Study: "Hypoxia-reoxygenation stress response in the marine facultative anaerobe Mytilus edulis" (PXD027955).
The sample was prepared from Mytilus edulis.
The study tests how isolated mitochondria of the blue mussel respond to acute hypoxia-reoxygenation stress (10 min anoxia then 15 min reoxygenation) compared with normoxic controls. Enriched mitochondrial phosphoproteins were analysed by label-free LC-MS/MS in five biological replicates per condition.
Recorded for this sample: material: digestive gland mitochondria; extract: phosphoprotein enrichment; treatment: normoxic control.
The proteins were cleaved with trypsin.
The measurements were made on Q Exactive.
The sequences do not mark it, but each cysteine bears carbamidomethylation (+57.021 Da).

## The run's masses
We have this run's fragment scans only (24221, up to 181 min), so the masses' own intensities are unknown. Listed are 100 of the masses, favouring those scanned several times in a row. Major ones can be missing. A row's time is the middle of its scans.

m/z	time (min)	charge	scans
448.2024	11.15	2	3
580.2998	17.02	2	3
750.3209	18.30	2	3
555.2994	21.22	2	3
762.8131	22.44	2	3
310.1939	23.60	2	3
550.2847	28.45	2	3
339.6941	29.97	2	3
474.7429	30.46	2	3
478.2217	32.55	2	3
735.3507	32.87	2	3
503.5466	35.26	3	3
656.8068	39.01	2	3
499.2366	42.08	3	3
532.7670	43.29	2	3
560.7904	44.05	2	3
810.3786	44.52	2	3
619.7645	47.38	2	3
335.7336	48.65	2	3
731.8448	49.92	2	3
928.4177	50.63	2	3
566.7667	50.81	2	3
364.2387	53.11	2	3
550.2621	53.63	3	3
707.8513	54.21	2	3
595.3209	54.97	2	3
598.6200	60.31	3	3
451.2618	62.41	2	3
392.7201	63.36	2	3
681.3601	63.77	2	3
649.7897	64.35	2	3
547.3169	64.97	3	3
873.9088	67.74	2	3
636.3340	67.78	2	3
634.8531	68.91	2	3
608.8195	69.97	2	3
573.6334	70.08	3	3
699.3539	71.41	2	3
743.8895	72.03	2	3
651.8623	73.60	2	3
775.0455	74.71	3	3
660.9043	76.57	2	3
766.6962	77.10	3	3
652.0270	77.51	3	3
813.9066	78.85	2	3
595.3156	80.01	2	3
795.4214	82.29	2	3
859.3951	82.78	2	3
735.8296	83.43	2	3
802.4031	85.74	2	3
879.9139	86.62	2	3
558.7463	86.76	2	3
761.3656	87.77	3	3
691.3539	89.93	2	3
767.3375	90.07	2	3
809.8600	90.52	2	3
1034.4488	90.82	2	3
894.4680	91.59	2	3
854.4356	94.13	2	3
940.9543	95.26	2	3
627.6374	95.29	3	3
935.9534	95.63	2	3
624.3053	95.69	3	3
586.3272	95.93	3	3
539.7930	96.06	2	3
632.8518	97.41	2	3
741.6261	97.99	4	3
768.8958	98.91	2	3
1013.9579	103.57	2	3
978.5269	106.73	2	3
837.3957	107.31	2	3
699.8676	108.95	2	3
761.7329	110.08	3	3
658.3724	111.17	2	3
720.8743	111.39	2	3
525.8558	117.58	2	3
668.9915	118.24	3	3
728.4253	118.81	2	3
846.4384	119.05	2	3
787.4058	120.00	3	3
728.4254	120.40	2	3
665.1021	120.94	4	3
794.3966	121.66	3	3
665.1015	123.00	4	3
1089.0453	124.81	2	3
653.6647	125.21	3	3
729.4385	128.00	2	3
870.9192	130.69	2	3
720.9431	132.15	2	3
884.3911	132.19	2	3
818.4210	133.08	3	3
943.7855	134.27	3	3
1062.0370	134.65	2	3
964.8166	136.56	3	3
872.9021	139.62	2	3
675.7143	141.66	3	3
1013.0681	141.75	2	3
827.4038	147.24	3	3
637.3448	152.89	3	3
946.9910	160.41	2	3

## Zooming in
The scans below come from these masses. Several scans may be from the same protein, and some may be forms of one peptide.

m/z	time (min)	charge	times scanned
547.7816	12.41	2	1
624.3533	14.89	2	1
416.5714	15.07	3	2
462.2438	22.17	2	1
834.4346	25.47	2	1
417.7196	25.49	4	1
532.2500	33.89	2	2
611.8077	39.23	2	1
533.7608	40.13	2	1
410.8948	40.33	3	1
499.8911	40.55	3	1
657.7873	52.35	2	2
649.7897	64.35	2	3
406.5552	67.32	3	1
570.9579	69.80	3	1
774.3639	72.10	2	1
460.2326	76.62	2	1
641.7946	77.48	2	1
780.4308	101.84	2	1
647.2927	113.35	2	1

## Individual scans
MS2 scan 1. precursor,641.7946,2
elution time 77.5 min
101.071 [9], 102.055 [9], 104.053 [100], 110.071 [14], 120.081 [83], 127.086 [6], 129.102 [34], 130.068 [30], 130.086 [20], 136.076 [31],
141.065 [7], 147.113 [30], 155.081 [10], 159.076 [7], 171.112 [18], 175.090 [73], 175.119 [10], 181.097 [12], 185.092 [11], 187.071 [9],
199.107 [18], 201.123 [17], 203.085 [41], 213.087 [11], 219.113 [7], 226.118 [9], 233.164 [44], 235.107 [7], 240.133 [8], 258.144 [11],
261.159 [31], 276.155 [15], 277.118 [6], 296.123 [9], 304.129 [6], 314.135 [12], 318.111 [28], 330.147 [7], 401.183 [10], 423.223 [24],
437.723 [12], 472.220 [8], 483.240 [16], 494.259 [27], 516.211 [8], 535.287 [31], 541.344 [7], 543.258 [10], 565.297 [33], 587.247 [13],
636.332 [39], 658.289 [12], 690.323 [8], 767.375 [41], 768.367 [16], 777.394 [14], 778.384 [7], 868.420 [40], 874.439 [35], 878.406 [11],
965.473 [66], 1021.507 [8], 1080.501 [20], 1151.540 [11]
Candidate: MADPTMAAAFEK - very high, 99%
From: ATPeF0D (MEDL_6716, A0A8S3Q7P2)
Peaks accounted for:
  102.06 imm. E
  104.05 imm. M
  120.08 imm. F
  129.10 y1-H2O
  130.09 y1-NH3
  147.11 y1
  159.08 AD-CO internal
  171.11 PT-CO internal
  175.09 a2
  181.10 PT-H2O internal
  185.09 DP-CO internal
  187.07 AD internal
  199.11 PT internal
  203.09 b2
  213.09 DP internal
  219.11 AF internal
  258.14 y2-H2O
  276.16 y2
  277.12 FE internal
  296.12 DPT-H2O internal
  314.14 DPT internal
  318.11 b3
  330.15 PTM internal
  401.18 PTMA internal
  423.22 y3
  472.22 PTMAA internal
  483.24 y9++
  494.26 y4
  516.21 b5
  543.26 PTMAAA internal
  565.30 y5
  636.33 y6
  767.38 y7
  868.42 y8
  965.47 y9
  1080.50 y10
  1151.54 y11

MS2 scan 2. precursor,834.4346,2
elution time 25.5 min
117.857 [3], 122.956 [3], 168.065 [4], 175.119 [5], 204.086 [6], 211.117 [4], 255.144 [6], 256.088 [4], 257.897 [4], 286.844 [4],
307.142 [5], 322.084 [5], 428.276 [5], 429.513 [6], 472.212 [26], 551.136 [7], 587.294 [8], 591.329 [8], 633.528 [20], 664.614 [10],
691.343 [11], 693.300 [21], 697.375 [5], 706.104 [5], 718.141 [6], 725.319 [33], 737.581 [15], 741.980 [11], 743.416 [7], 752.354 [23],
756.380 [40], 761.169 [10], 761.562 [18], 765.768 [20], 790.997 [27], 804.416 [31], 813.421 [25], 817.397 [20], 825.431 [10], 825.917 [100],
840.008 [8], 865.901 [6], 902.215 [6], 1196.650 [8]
Candidate: AREDIQVANNERPR - low, 60%
From: Band 7 domain-containing protein (MEDL_3242, A0A8S3PZF0), if the peptide is right
Peaks accounted for:
  175.12 y1
  211.12 b2-NH3
  255.14 y2-NH3
  428.28 y3
  472.21 b4
  825.43 p-H2O++
  825.92 p-NH3++
  1196.65 y10

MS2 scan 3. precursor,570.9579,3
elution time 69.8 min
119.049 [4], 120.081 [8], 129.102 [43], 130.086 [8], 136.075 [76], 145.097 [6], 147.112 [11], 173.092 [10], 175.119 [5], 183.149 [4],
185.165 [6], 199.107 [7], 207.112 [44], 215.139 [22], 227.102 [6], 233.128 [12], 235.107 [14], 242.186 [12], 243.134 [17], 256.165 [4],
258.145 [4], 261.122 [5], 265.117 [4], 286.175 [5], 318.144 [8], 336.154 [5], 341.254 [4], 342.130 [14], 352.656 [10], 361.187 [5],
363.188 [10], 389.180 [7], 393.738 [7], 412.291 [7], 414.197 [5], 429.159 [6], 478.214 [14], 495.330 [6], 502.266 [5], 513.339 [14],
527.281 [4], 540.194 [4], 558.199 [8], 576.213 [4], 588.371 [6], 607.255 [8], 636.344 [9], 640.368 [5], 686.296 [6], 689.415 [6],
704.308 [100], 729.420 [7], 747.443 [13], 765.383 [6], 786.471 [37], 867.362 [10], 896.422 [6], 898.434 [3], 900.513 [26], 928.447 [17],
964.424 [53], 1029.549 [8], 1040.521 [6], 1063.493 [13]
Candidate: AYTALKVPYPEDSEK - very high, 99%
From: ATPeF0D (MEDL_6716, A0A8S3Q7P2)
Peaks accounted for:
  129.10 y1-H2O
  130.09 y1-NH3
  136.08 imm. Y
  147.11 y1
  173.09 y3-H2O++
  199.11 PE-CO internal
  207.11 a2
  227.10 PE internal
  233.13 PY-CO internal
  235.11 b2
  242.19 LK internal
  258.15 y2-H2O
  261.12 PY internal
  265.12 YT internal
  286.18 TAL internal
  318.14 b3-H2O
  336.15 b3
  341.25 LKV internal
  342.13 PED internal
  352.66 y6++
  363.19 y3
  389.18 b4-H2O
  412.29 ALKV internal
  429.16 PEDS internal
  478.21 y4
  502.27 b5-H2O
  558.20 PEDSE internal
  607.26 y5
  686.30 y6-H2O
  704.31 y6
  729.42 b7-H2O
  747.44 b7
  964.42 y8
  1063.49 y9

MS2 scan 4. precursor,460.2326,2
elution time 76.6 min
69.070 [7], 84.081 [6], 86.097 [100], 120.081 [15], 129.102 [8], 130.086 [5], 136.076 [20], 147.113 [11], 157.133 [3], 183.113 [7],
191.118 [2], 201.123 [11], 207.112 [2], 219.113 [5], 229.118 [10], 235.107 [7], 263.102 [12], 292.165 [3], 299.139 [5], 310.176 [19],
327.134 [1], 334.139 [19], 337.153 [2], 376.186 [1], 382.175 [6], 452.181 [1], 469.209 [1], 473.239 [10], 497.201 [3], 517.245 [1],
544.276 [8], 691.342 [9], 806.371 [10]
Candidate: IDFAYYK - very high, 99%
From: ATPeF0D (MEDL_6716, A0A8S3Q7P2)
Peaks accounted for:
  84.08 imm. K-NH3
  86.10 imm. L/I
  120.08 imm. F
  129.10 y1-H2O
  130.09 y1-NH3
  136.08 imm. Y
  147.11 y1
  191.12 FA-CO internal
  201.12 a2
  207.11 AY-CO internal
  219.11 FA internal
  229.12 b2
  235.11 AY internal
  263.10 DF internal
  292.17 y2-H2O
  299.14 YY-CO internal
  310.18 y2
  327.13 YY internal
  334.14 DFA internal
  376.19 b3
  382.18 FAY internal
  473.24 y3
  497.20 DFAY internal
  544.28 y4
  691.34 y5
  806.37 y6

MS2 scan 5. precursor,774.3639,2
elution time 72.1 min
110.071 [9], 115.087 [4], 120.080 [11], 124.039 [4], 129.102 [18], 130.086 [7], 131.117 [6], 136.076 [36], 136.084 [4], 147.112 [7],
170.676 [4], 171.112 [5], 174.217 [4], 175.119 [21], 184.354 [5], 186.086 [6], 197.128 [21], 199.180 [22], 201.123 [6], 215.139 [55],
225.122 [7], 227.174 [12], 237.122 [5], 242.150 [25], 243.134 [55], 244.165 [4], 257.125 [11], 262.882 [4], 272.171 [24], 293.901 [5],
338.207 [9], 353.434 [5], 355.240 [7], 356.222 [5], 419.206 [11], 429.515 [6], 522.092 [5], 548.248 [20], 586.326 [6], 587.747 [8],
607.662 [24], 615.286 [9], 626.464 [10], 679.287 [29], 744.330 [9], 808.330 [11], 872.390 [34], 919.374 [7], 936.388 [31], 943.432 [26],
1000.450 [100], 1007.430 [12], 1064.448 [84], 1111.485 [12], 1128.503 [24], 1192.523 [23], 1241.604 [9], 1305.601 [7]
Candidate: ELLQGAQEMEM(ox)PR - very high, 99%
From: Uncharacterized protein (MEDL_57897, A0A8S3UKT8)
Peaks accounted for:
  175.12 y1
  186.09 QG internal
  199.18 LL-CO internal
  215.14 a2
  225.12 b2-H2O
  227.17 LL internal
  242.15 LQ internal
  243.13 b2
  257.13 QGA internal
  272.17 y2
  338.21 b3-H2O
  356.22 b3
  419.21 y3
  548.25 y4
  587.75 y10-H2O++
  679.29 y5
  744.33 y6-CH4SO
  808.33 y6
  872.39 y7-CH4SO
  919.37 y7-NH3
  936.39 y7
  943.43 y8-CH4SO
  1000.45 y9-CH4SO
  1007.43 y8
  1064.45 y9
  1128.50 y10-CH4SO
  1192.52 y10
  1305.60 y11

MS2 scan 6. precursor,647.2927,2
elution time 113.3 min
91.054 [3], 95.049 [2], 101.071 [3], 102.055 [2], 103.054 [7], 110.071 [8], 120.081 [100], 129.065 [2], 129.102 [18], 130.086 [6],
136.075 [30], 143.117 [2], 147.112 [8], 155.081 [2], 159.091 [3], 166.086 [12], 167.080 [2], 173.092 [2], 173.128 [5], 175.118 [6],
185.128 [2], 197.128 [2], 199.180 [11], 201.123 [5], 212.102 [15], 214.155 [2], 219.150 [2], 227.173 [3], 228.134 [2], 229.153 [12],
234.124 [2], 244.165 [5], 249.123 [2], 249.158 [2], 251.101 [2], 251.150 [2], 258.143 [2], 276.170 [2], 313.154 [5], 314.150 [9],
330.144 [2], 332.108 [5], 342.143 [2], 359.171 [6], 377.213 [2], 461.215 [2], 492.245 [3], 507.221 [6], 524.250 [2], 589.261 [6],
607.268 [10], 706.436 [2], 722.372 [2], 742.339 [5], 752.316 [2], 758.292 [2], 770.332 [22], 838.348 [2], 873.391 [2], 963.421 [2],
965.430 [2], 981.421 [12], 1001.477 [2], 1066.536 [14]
Candidate: KFTDDYPNFF - very high, 99%
From: Calcium-transporting ATPase (MEDL_15217, A0A8S3R0W7)
Peaks accounted for:
  120.08 imm. F
  136.08 imm. Y
  166.09 y1
  212.10 PN internal
  249.12 FT internal
  276.17 b2
  313.15 y2
  332.11 TDD internal
  359.17 PNF internal
  377.21 b3
  492.25 b4
  507.22 y4-NH3
  524.25 y4
  589.26 b5-H2O
  607.27 b5
  742.34 a6
  752.32 b6-H2O
  770.33 b6
  963.42 b8-H2O
  981.42 b8

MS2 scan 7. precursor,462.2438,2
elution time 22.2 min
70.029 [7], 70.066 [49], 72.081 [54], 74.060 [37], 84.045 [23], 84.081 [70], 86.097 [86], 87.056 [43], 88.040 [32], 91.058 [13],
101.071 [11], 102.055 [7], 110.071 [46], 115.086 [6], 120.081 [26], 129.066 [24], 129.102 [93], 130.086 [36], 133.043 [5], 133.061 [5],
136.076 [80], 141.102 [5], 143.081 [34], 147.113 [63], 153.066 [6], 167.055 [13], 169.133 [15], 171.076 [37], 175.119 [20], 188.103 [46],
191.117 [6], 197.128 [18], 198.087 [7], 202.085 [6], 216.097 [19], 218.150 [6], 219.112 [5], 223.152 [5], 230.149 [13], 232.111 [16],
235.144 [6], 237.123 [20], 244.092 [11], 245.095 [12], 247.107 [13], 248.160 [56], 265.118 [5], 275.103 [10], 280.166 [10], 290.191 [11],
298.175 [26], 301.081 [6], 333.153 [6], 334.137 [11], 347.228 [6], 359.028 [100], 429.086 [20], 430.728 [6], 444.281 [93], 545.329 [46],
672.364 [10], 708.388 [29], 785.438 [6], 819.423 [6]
Candidate: NTYTPVTK - very high, 99%
From: NCEH1 (MEDL_63709, A0A8S3V6G0)
Peaks accounted for:
  70.07 imm. P
  72.08 imm. V
  74.06 imm. T
  84.08 imm. K-NH3
  87.06 a1
  129.10 y1-H2O
  130.09 y1-NH3
  136.08 imm. Y
  147.11 y1
  188.10 a2
  198.09 b2-H2O
  216.10 b2
  230.15 y2-H2O
  248.16 y2
  280.17 TPV-H2O internal
  298.18 TPV internal
  347.23 y3
  444.28 y4
  545.33 y5
  708.39 y6

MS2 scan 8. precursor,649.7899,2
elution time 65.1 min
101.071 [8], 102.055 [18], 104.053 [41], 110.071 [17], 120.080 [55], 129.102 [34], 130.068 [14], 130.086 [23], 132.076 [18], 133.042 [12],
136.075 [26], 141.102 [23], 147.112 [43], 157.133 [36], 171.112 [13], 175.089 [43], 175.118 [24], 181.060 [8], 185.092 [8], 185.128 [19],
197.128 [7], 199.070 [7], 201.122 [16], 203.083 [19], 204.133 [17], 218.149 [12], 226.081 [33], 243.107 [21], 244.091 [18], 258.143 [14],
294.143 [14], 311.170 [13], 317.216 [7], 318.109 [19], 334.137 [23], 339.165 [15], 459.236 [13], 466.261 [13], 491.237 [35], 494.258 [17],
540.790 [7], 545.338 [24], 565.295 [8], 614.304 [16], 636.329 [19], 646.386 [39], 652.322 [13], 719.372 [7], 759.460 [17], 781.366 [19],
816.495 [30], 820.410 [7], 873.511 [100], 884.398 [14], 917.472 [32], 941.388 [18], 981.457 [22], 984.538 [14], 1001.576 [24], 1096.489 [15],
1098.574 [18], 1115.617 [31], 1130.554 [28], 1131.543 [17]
Compared with scan 1, the neutral mass is about 15.99 Da heavier. The peaks in common include that scan's b2, b3, y1, y4, y5 and y6. Shifted by that mass, divided by the ion's charge: that scan's y9 to 981.46, y9++ to 491.24, y10 to 1096.49.
Candidate: MADPTM(ox)AAAFEK - very high, 99%
From: ATPeF0D (MEDL_6716, A0A8S3Q7P2)
Peaks accounted for:
  102.06 imm. E
  104.05 imm. M
  120.08 imm. F
  129.10 y1-H2O
  130.09 y1-NH3
  147.11 y1
  175.09 a2
  203.08 b2
  258.14 y2-H2O
  318.11 b3
  459.24 y9-CH4SO++
  491.24 y9++
  494.26 y4
  565.30 y5
  636.33 y6
  820.41 y8-CH4SO
  981.46 y9
  1096.49 y10

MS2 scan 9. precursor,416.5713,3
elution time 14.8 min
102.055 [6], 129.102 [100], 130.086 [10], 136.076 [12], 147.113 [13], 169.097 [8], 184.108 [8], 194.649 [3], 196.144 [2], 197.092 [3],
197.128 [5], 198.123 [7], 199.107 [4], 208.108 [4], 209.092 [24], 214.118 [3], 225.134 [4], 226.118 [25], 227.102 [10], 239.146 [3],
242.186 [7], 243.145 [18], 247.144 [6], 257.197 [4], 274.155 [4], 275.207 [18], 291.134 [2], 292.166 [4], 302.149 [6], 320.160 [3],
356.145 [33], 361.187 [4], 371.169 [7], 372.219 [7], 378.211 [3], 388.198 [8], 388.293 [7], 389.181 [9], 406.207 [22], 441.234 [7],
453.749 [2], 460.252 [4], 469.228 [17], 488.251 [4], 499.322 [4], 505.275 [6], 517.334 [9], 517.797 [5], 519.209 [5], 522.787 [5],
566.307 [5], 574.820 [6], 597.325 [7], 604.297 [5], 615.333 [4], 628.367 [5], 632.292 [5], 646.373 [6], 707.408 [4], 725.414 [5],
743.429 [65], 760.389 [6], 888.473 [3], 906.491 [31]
Candidate: VNKYPEEIKK - very high, 99%
From: ATPeF0D (MEDL_6716, A0A8S3Q7P2)
Peaks accounted for:
  102.06 imm. E
  129.10 y1-H2O
  130.09 y1-NH3
  136.08 imm. Y
  147.11 y1
  194.65 y3++
  197.09 b2-NH3
  214.12 b2
  257.20 y2-H2O
  275.21 y2
  356.15 PEE internal
  372.22 y6++
  388.29 y3
  406.21 NKY internal
  453.75 y7++
  469.23 PEEI internal
  488.25 b4-NH3
  499.32 y4-H2O
  505.28 b4
  517.33 y4
  517.80 y8++
  519.21 YPEE internal
  566.31 y9-NH3++
  574.82 y9++
  597.33 PEEIK internal
  628.37 y5-H2O
  646.37 y5
  725.41 y6-H2O
  743.43 y6
  906.49 y7

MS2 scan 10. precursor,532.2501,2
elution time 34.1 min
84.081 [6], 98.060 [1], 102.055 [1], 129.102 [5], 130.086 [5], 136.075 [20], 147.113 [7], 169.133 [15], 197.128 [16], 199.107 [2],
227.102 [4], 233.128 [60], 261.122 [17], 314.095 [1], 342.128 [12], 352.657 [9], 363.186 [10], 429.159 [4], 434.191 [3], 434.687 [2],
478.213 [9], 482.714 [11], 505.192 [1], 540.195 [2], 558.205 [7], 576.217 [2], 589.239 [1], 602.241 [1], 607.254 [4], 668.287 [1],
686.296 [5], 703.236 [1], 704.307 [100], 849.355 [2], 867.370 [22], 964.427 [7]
Relative to scan 3, this peptide measures about 647.37 Da lighter. Shared peaks include that scan's y1, y3, y4, y5, y6, y6++ and y8.
Candidate: VPYPEDSEK - very high, 99%
From: ATPeF0D (MEDL_6716, A0A8S3Q7P2)
Peaks accounted for:
  84.08 imm. K-NH3
  102.06 imm. E
  129.10 y1-H2O
  130.09 y1-NH3
  136.08 imm. Y
  147.11 y1
  169.13 a2
  197.13 b2
  199.11 PE-CO internal
  227.10 PE internal
  233.13 PY-CO internal
  261.12 PY internal
  342.13 PED internal
  352.66 y6++
  363.19 y3
  429.16 PEDS internal
  434.19 y7++
  478.21 y4
  482.71 y8++
  505.19 YPED internal
  558.21 PEDSE internal
  589.24 y5-H2O
  602.24 PYPED internal
  607.25 y5
  686.30 y6-H2O
  704.31 y6
  849.36 y7-H2O
  867.37 y7
  964.43 y8

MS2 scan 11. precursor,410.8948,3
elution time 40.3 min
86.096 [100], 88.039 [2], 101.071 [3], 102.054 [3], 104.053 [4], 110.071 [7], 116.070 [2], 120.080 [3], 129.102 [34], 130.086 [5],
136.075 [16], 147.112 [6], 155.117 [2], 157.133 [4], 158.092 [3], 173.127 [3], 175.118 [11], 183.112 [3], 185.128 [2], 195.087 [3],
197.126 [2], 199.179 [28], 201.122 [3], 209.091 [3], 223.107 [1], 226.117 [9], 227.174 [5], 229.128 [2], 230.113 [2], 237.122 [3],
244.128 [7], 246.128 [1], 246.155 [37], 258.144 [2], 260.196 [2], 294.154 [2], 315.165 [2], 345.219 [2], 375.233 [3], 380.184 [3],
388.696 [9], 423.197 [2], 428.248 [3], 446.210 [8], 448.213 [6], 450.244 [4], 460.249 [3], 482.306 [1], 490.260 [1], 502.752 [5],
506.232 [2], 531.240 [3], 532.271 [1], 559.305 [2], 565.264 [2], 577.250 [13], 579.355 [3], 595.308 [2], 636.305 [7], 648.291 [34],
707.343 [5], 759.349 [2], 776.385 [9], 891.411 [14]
Candidate: IIIDKAESDAR - very high, 99%
From: Band 7 domain-containing protein (MEDL_3242, A0A8S3PZF0)
Peaks accounted for:
  86.10 imm. L/I
  88.04 imm. D
  102.05 imm. E
  158.09 y1-NH3
  175.12 y1
  199.18 a2
  227.17 b2
  229.13 y2-NH3
  244.13 DK internal
  246.16 y2
  315.17 DKA internal
  380.18 y7-NH3++
  388.70 y7++
  428.25 IDKA internal
  446.21 y8++
  448.21 y4
  502.75 y9++
  577.25 y5
  648.29 y6
  776.39 y7
  891.41 y8

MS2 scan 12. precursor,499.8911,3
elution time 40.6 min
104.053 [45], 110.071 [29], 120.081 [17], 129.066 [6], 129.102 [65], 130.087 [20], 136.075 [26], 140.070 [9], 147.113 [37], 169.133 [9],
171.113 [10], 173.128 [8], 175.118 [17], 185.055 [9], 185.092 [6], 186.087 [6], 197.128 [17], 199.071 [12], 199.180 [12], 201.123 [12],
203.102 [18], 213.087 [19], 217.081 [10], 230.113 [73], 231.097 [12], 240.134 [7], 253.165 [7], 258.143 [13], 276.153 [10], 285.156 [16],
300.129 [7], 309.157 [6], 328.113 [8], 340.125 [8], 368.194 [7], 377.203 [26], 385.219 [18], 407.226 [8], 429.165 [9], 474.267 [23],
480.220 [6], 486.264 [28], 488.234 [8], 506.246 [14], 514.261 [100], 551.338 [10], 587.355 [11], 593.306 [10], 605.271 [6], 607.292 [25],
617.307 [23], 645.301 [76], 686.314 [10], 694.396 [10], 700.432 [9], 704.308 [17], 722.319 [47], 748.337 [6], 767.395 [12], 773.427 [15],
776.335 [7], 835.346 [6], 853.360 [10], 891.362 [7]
Candidate: IRDEMMDTETEK - very high, 99%
From: Calcium-transporting ATPase (MEDL_15217, A0A8S3R0W7)
Peaks accounted for:
  104.05 imm. M
  129.10 y1-H2O
  130.09 y1-NH3
  147.11 y1
  199.07 DT-H2O internal
  203.10 TE-CO internal
  213.09 TE-H2O internal
  217.08 DT internal
  231.10 TE internal
  253.17 b2-NH3
  258.14 y2-H2O
  276.15 y2
  368.19 b3-NH3
  377.20 y3
  385.22 b3
  486.26 a4
  488.23 y4-H2O
  506.25 y4
  514.26 b4
  607.29 y5
  617.31 a5
  645.30 b5
  704.31 y6-H2O
  722.32 y6
  776.34 b6
  835.35 y7-H2O
  853.36 y7
  891.36 b7

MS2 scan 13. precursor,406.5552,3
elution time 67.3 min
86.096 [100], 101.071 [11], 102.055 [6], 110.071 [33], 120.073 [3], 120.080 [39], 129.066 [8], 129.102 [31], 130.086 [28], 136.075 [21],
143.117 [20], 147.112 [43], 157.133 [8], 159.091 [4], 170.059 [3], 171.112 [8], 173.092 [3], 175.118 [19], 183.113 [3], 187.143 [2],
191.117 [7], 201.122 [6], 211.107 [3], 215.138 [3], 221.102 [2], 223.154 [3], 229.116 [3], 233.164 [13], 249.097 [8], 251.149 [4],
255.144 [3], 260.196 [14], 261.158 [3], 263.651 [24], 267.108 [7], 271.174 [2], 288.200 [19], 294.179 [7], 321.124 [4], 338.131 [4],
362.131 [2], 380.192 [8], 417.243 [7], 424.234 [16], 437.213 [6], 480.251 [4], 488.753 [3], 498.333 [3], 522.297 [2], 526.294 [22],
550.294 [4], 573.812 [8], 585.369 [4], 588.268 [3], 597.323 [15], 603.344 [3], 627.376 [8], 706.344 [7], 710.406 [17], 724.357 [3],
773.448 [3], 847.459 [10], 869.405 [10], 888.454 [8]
Candidate: AGLEHLSSYIK - very high, 99%
From: NCEH1 (MEDL_63709, A0A8S3V6G0)
Peaks accounted for:
  86.10 imm. L/I
  101.07 a2
  102.06 imm. E
  110.07 imm. H
  129.07 b2
  129.10 y1-H2O
  130.09 y1-NH3
  136.08 imm. Y
  143.12 GL-CO internal
  147.11 y1
  171.11 GL internal
  183.11 LS-H2O internal
  201.12 LS internal
  223.15 HL-CO internal
  249.10 EH-H2O internal
  251.15 HL internal
  260.20 y2
  267.11 EH internal
  338.13 SSY internal
  380.19 LEH internal
  424.23 y7++
  437.21 GLEH internal
  488.75 y8++
  573.81 y10++
  597.32 y5
  710.41 y6
  847.46 y7

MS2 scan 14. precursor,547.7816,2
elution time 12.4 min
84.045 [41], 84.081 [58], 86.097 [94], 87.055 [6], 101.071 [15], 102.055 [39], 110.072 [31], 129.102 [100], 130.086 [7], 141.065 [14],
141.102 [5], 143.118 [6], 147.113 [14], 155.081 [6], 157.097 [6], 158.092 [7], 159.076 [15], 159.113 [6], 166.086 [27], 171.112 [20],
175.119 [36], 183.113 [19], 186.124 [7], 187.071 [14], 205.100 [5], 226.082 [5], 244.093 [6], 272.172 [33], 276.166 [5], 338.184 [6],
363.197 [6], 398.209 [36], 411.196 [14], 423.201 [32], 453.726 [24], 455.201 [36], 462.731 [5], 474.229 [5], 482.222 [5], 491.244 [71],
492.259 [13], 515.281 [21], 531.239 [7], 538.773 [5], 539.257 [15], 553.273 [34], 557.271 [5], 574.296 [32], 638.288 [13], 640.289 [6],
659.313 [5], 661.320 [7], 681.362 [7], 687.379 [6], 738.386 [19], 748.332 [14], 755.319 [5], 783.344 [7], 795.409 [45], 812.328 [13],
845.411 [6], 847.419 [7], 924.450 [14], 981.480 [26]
Candidate: LGEGGKSQYR - very high, 99%
From: ATPeF0D (MEDL_6716, A0A8S3Q7P2)
Peaks accounted for:
  84.05 imm. E-H2O
  84.08 imm. K-NH3
  86.10 imm. L/I
  101.07 imm. Q
  102.06 imm. E
  143.12 a2
  158.09 y1-NH3
  171.11 b2
  175.12 y1
  226.08 GEG-H2O internal
  244.09 GEG internal
  338.18 y2
  398.21 y7++
  453.73 y8-H2O++
  462.73 y8++
  491.24 y9++
  538.77 p-H2O++
  553.27 y4
  681.36 y5
  738.39 y6
  795.41 y7
  924.45 y8
  981.48 y9

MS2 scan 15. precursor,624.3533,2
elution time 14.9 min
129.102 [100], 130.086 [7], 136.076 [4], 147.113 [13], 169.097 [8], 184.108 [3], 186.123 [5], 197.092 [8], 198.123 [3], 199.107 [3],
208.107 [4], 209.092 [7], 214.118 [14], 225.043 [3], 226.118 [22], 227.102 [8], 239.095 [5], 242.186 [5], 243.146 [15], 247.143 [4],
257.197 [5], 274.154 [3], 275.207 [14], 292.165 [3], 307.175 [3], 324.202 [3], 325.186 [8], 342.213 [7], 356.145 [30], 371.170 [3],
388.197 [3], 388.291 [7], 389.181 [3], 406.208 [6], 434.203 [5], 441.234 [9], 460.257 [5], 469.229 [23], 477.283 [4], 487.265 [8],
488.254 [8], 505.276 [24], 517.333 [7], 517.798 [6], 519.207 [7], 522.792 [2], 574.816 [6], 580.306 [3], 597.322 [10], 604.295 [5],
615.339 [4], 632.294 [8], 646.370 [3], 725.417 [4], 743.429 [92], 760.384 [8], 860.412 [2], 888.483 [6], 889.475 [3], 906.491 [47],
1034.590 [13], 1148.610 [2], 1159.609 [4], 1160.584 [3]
The same neutral mass as scan 9, at another charge and at about the same time. Shared peaks include that scan's y2, y3, y4, y5, y6, y7, y8++ and y9++.
Candidate: VNKYPEEIKK - very high, 99%
From: ATPeF0D (MEDL_6716, A0A8S3Q7P2)
Peaks accounted for:
  129.10 y1-H2O
  130.09 y1-NH3
  136.08 imm. Y
  147.11 y1
  186.12 a2
  197.09 b2-NH3
  199.11 PE-CO internal
  209.09 PE-H2O internal
  214.12 b2
  227.10 PE internal
  242.19 IK internal
  243.15 NK internal
  257.20 y2-H2O
  275.21 y2
  292.17 KY internal
  324.20 b3-H2O
  325.19 b3-NH3
  342.21 b3
  356.15 PEE internal
  388.29 y3
  406.21 NKY internal
  469.23 PEEI internal
  477.28 a4
  487.27 b4-H2O
  488.25 b4-NH3
  505.28 b4
  517.33 y4
  517.80 y8++
  519.21 YPEE internal
  574.82 y9++
  597.32 PEEIK internal
  646.37 y5
  725.42 y6-H2O
  743.43 y6
  860.41 b7
  888.48 y7-H2O
  906.49 y7
  1034.59 y8

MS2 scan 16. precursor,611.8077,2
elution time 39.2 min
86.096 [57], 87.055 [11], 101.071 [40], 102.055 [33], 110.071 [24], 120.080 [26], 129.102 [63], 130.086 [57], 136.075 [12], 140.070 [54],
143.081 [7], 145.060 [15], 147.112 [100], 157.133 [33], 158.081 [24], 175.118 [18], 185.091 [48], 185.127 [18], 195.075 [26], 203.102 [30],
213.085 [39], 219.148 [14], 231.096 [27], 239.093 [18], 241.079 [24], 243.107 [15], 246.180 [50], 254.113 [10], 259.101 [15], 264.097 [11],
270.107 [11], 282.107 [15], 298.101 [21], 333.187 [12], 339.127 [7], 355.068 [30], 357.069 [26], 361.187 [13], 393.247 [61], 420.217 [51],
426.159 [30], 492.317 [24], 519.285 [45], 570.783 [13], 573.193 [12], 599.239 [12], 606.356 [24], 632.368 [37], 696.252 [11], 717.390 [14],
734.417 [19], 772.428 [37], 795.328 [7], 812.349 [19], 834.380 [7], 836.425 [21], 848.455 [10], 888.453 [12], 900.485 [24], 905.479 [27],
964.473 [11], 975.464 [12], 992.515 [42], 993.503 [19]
Candidate: ETSGNQNVFVK - very high, 99%
From: Retinol dehydrogenase 11,Dehydrogenase/reductase SDR family member 13,Retinol dehydrogenase 12,Retinol dehydrogenase 13,Retinol dehydrogenase 14 (MEDL_19101, A0A8S3R934)
Peaks accounted for:
  87.06 imm. N
  101.07 imm. Q
  102.06 a1
  120.08 imm. F
  129.10 y1-H2O
  130.09 y1-NH3
  147.11 y1
  203.10 a2
  213.09 b2-H2O
  231.10 b2
  246.18 y2
  259.10 SGN internal
  361.19 NVF internal
  393.25 y3
  492.32 y4
  599.24 b6-H2O
  606.36 y5
  717.39 y6-NH3
  734.42 y6
  812.35 b8-H2O
  848.46 y7
  888.45 y8-NH3
  905.48 y8
  992.52 y9

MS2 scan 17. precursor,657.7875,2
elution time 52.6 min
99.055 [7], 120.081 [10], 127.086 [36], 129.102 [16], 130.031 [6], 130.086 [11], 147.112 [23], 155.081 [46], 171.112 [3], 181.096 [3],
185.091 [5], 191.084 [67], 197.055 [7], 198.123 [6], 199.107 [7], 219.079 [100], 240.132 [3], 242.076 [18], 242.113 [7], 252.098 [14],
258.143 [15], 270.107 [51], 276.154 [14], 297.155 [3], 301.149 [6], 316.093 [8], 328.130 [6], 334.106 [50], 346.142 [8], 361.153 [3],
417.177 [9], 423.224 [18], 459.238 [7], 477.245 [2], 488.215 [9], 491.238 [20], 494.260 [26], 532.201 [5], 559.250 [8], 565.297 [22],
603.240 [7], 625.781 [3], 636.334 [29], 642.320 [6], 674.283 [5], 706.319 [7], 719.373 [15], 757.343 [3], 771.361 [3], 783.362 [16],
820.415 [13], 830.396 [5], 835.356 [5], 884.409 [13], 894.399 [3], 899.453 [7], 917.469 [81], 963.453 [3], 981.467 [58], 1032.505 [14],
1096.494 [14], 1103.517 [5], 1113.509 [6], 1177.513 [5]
Relative to scan 8, the neutral mass is about 16.00 Da heavier. The peaks in common include scan 8's y1, y4, y5, y6, y9, y9++ and y10. Shifted by that mass: that scan's b2 to 219.08, b3 to 334.11.
Candidate: M(ox)ADPTM(ox)AAAFEK - very high, 99%
From: ATPeF0D (MEDL_6716, A0A8S3Q7P2)
Peaks accounted for:
  120.08 imm. F
  129.10 y1-H2O
  130.09 y1-NH3
  147.11 y1
  155.08 b2-CH4SO
  171.11 PT-CO internal
  181.10 PT-H2O internal
  191.08 a2
  199.11 PT internal
  219.08 b2
  258.14 y2-H2O
  270.11 b3-CH4SO
  276.15 y2
  316.09 b3-H2O
  328.13 PTM(ox)-H2O internal
  334.11 b3
  346.14 PTM(ox) internal
  361.15 M(ox)AAA internal
  417.18 PTM(ox)A internal
  423.22 y3
  459.24 y9-CH4SO++
  488.22 PTM(ox)AA internal
  491.24 y9++
  494.26 y4
  532.20 b5
  559.25 PTM(ox)AAA internal
  565.30 y5
  636.33 y6
  719.37 y7-CH4SO
  783.36 y7
  820.42 y8-CH4SO
  884.41 y8
  917.47 y9-CH4SO
  963.45 y9-H2O
  981.47 y9
  1096.49 y10

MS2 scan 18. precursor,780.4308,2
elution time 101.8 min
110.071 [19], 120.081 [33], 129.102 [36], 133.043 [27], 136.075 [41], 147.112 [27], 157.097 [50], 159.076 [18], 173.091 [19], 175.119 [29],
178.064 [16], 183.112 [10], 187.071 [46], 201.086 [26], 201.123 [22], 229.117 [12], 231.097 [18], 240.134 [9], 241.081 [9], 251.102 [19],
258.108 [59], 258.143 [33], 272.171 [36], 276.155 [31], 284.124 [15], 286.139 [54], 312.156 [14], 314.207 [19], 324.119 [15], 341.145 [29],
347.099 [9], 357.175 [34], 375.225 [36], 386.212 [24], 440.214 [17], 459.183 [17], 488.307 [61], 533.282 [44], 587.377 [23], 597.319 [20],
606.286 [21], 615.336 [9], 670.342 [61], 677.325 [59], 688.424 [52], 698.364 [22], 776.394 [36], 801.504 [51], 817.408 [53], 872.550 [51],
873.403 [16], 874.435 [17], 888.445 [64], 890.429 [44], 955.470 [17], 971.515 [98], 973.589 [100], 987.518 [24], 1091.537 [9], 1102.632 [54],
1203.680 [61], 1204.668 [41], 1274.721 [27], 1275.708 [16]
Candidate: VGEATETALTVLVEK - very high, 99%
From: Calcium-transporting ATPase (MEDL_15217, A0A8S3R0W7)
Peaks accounted for:
  129.10 a2
  147.11 y1
  157.10 b2
  258.11 GEA internal
  258.14 a3
  276.16 y2
  286.14 b3
  314.21 LTV internal
  357.18 b4
  375.23 y3
  440.21 b5-H2O
  488.31 y4
  587.38 y5
  688.42 y6
  801.50 y7
  872.55 y8
  955.47 b10-H2O
  973.59 y9
  1102.63 y10
  1203.68 y11
  1274.72 y12
Probably co-isolated: KGSEGFAVNLCCGEDDDCDVAFHFNPR [z=4] - y1 175.12, y2 272.17, y3 386.21, y4 533.28, b6 606.29, y5 670.34, b7 677.33, b8 776.39, y6 817.41, y7 888.45, y8 987.52

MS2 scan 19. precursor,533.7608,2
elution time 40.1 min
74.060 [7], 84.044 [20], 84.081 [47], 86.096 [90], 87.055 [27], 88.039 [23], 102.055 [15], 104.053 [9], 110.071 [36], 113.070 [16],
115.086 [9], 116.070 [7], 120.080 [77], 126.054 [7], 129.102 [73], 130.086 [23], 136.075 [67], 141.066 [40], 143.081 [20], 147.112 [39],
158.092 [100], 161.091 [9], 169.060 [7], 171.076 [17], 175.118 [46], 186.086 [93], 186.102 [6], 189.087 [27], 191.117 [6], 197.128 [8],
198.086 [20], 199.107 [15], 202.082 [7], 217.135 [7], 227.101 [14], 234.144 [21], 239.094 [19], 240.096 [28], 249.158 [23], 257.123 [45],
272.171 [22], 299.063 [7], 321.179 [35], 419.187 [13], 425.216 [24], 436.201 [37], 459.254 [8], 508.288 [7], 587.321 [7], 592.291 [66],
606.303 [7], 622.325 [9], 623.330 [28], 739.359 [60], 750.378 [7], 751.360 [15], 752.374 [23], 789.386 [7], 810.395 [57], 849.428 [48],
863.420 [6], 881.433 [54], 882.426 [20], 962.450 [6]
Candidate: NAAAFGVDSSK - very high, 99%
From: NCEH1 (MEDL_63709, A0A8S3V6G0)
Peaks accounted for:
  84.08 imm. K-NH3
  87.06 a1
  88.04 imm. D
  115.09 AA-CO internal
  120.08 imm. F
  129.10 y1-H2O
  130.09 y1-NH3
  143.08 AA internal
  147.11 y1
  158.09 a2
  169.06 b2-NH3
  186.09 b2
  234.14 y2
  240.10 b3-NH3
  257.12 b3
  321.18 y3
  419.19 FGVD internal
  436.20 y4
  592.29 y6
  739.36 y7
  810.40 y8
  863.42 y9-H2O
  881.43 y9

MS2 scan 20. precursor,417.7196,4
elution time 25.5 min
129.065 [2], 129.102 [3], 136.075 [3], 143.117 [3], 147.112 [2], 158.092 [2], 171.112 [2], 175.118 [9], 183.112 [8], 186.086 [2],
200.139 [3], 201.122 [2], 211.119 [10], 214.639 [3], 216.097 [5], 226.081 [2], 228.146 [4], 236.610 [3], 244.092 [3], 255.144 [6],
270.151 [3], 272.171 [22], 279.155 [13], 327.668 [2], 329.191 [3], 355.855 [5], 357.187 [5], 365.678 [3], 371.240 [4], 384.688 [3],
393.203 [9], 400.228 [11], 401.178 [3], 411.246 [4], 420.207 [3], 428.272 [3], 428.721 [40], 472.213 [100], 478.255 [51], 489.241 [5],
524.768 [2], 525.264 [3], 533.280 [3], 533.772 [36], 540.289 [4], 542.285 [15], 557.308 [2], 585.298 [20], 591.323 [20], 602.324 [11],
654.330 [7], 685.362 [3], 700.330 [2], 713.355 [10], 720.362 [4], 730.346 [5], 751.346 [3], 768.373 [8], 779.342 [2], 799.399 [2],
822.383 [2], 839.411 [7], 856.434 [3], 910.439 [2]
Candidate: AREDIQVANNERPR - very high, 99%
From: Band 7 domain-containing protein (MEDL_3242, A0A8S3PZF0)
Peaks accounted for:
  143.12 VA-CO internal
  158.09 y1-NH3
  171.11 VA internal
  175.12 y1
  186.09 AN internal
  211.12 b2-NH3
  214.64 y3++
  216.10 NE-CO internal
  226.08 NE-H2O internal
  228.15 b2
  236.61 b4++
  244.09 NE internal
  255.14 y2-NH3
  272.17 y2
  327.67 y5-NH3++
  329.19 a3
  357.19 b3
  384.69 y6-NH3++
  393.20 y6++
  401.18 RED internal
  411.25 y3-NH3
  420.21 y7-NH3++
  428.27 y3
  428.72 y7++
  472.21 b4
  478.26 y8++
  533.28 y9-H2O++
  533.77 y9-NH3++
  540.29 y4-NH3
  542.29 y9++
  557.31 y4
  585.30 b5
  654.33 y5-NH3
  685.36 a6
  713.36 b6
  768.37 y6-NH3
  839.41 y7-NH3
  856.43 y7

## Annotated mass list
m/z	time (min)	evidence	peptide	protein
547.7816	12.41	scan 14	LGEGGKSQYR	ATPeF0D (A0A8S3Q7P2)
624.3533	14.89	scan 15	VNKYPEEIKK	ATPeF0D (A0A8S3Q7P2)
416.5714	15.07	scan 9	VNKYPEEIKK	ATPeF0D (A0A8S3Q7P2)
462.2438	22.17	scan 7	NTYTPVTK	NCEH1 (A0A8S3V6G0)
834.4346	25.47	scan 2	AREDIQVANNERPR (uncertain)	Band 7 domain-containing protein (A0A8S3PZF0), if the peptide is right
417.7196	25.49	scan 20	AREDIQVANNERPR	Band 7 domain-containing protein (A0A8S3PZF0)
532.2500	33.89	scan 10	VPYPEDSEK	ATPeF0D (A0A8S3Q7P2)
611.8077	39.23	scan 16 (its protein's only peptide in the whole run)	ETSGNQNVFVK	Retinol dehydrogenase 11,Dehydrogenase/reductase SDR family member 13,Retinol dehydrogenase 12,Retinol dehydrogenase 13,Retinol dehydrogenase 14 (A0A8S3R934) (rests on one peptide)
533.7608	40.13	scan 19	NAAAFGVDSSK	NCEH1 (A0A8S3V6G0)
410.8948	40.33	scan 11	IIIDKAESDAR	Band 7 domain-containing protein (A0A8S3PZF0)
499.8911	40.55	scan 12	IRDEMMDTETEK	Calcium-transporting ATPase (A0A8S3R0W7)
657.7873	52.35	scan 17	M(ox)ADPTM(ox)AAAFEK	ATPeF0D (A0A8S3Q7P2)
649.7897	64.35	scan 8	MADPTM(ox)AAAFEK	ATPeF0D (A0A8S3Q7P2)
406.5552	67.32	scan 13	AGLEHLSSYIK	NCEH1 (A0A8S3V6G0)
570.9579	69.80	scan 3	AYTALKVPYPEDSEK	ATPeF0D (A0A8S3Q7P2)
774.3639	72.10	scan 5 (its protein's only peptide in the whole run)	ELLQGAQEMEM(ox)PR	Uncharacterized protein (A0A8S3UKT8) (rests on one peptide)
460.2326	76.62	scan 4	IDFAYYK	ATPeF0D (A0A8S3Q7P2)
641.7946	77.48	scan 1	MADPTMAAAFEK	ATPeF0D (A0A8S3Q7P2)
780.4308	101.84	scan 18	VGEATETALTVLVEK	Calcium-transporting ATPase (A0A8S3R0W7)
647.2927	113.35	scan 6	KFTDDYPNFF	Calcium-transporting ATPase (A0A8S3R0W7)

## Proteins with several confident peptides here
- Scans 1, 3, 4, 8, 9, 10, 14, 15 and 17: 6 peptides of ATPeF0D (MEDL_6716, A0A8S3Q7P2). These scans cover residues 20-29, 42-58 and 61-87 of its 177 residues.
- Scans 6, 12 and 18: 3 peptides of Calcium-transporting ATPase (MEDL_15217, A0A8S3R0W7). These scans cover residues 143-154, 345-359 and 898-907 of its 907 residues.
- Scans 7, 13 and 19: 3 peptides of NCEH1 (MEDL_63709, A0A8S3V6G0). These scans cover residues 170-180, 238-245 and 388-398 of its 402 residues.
- Scans 11 and 20: 2 peptides of Band 7 domain-containing protein (MEDL_3242, A0A8S3PZF0). These scans cover residues 193-206 and 224-234 of its 298 residues. Scan 2 may belong here too.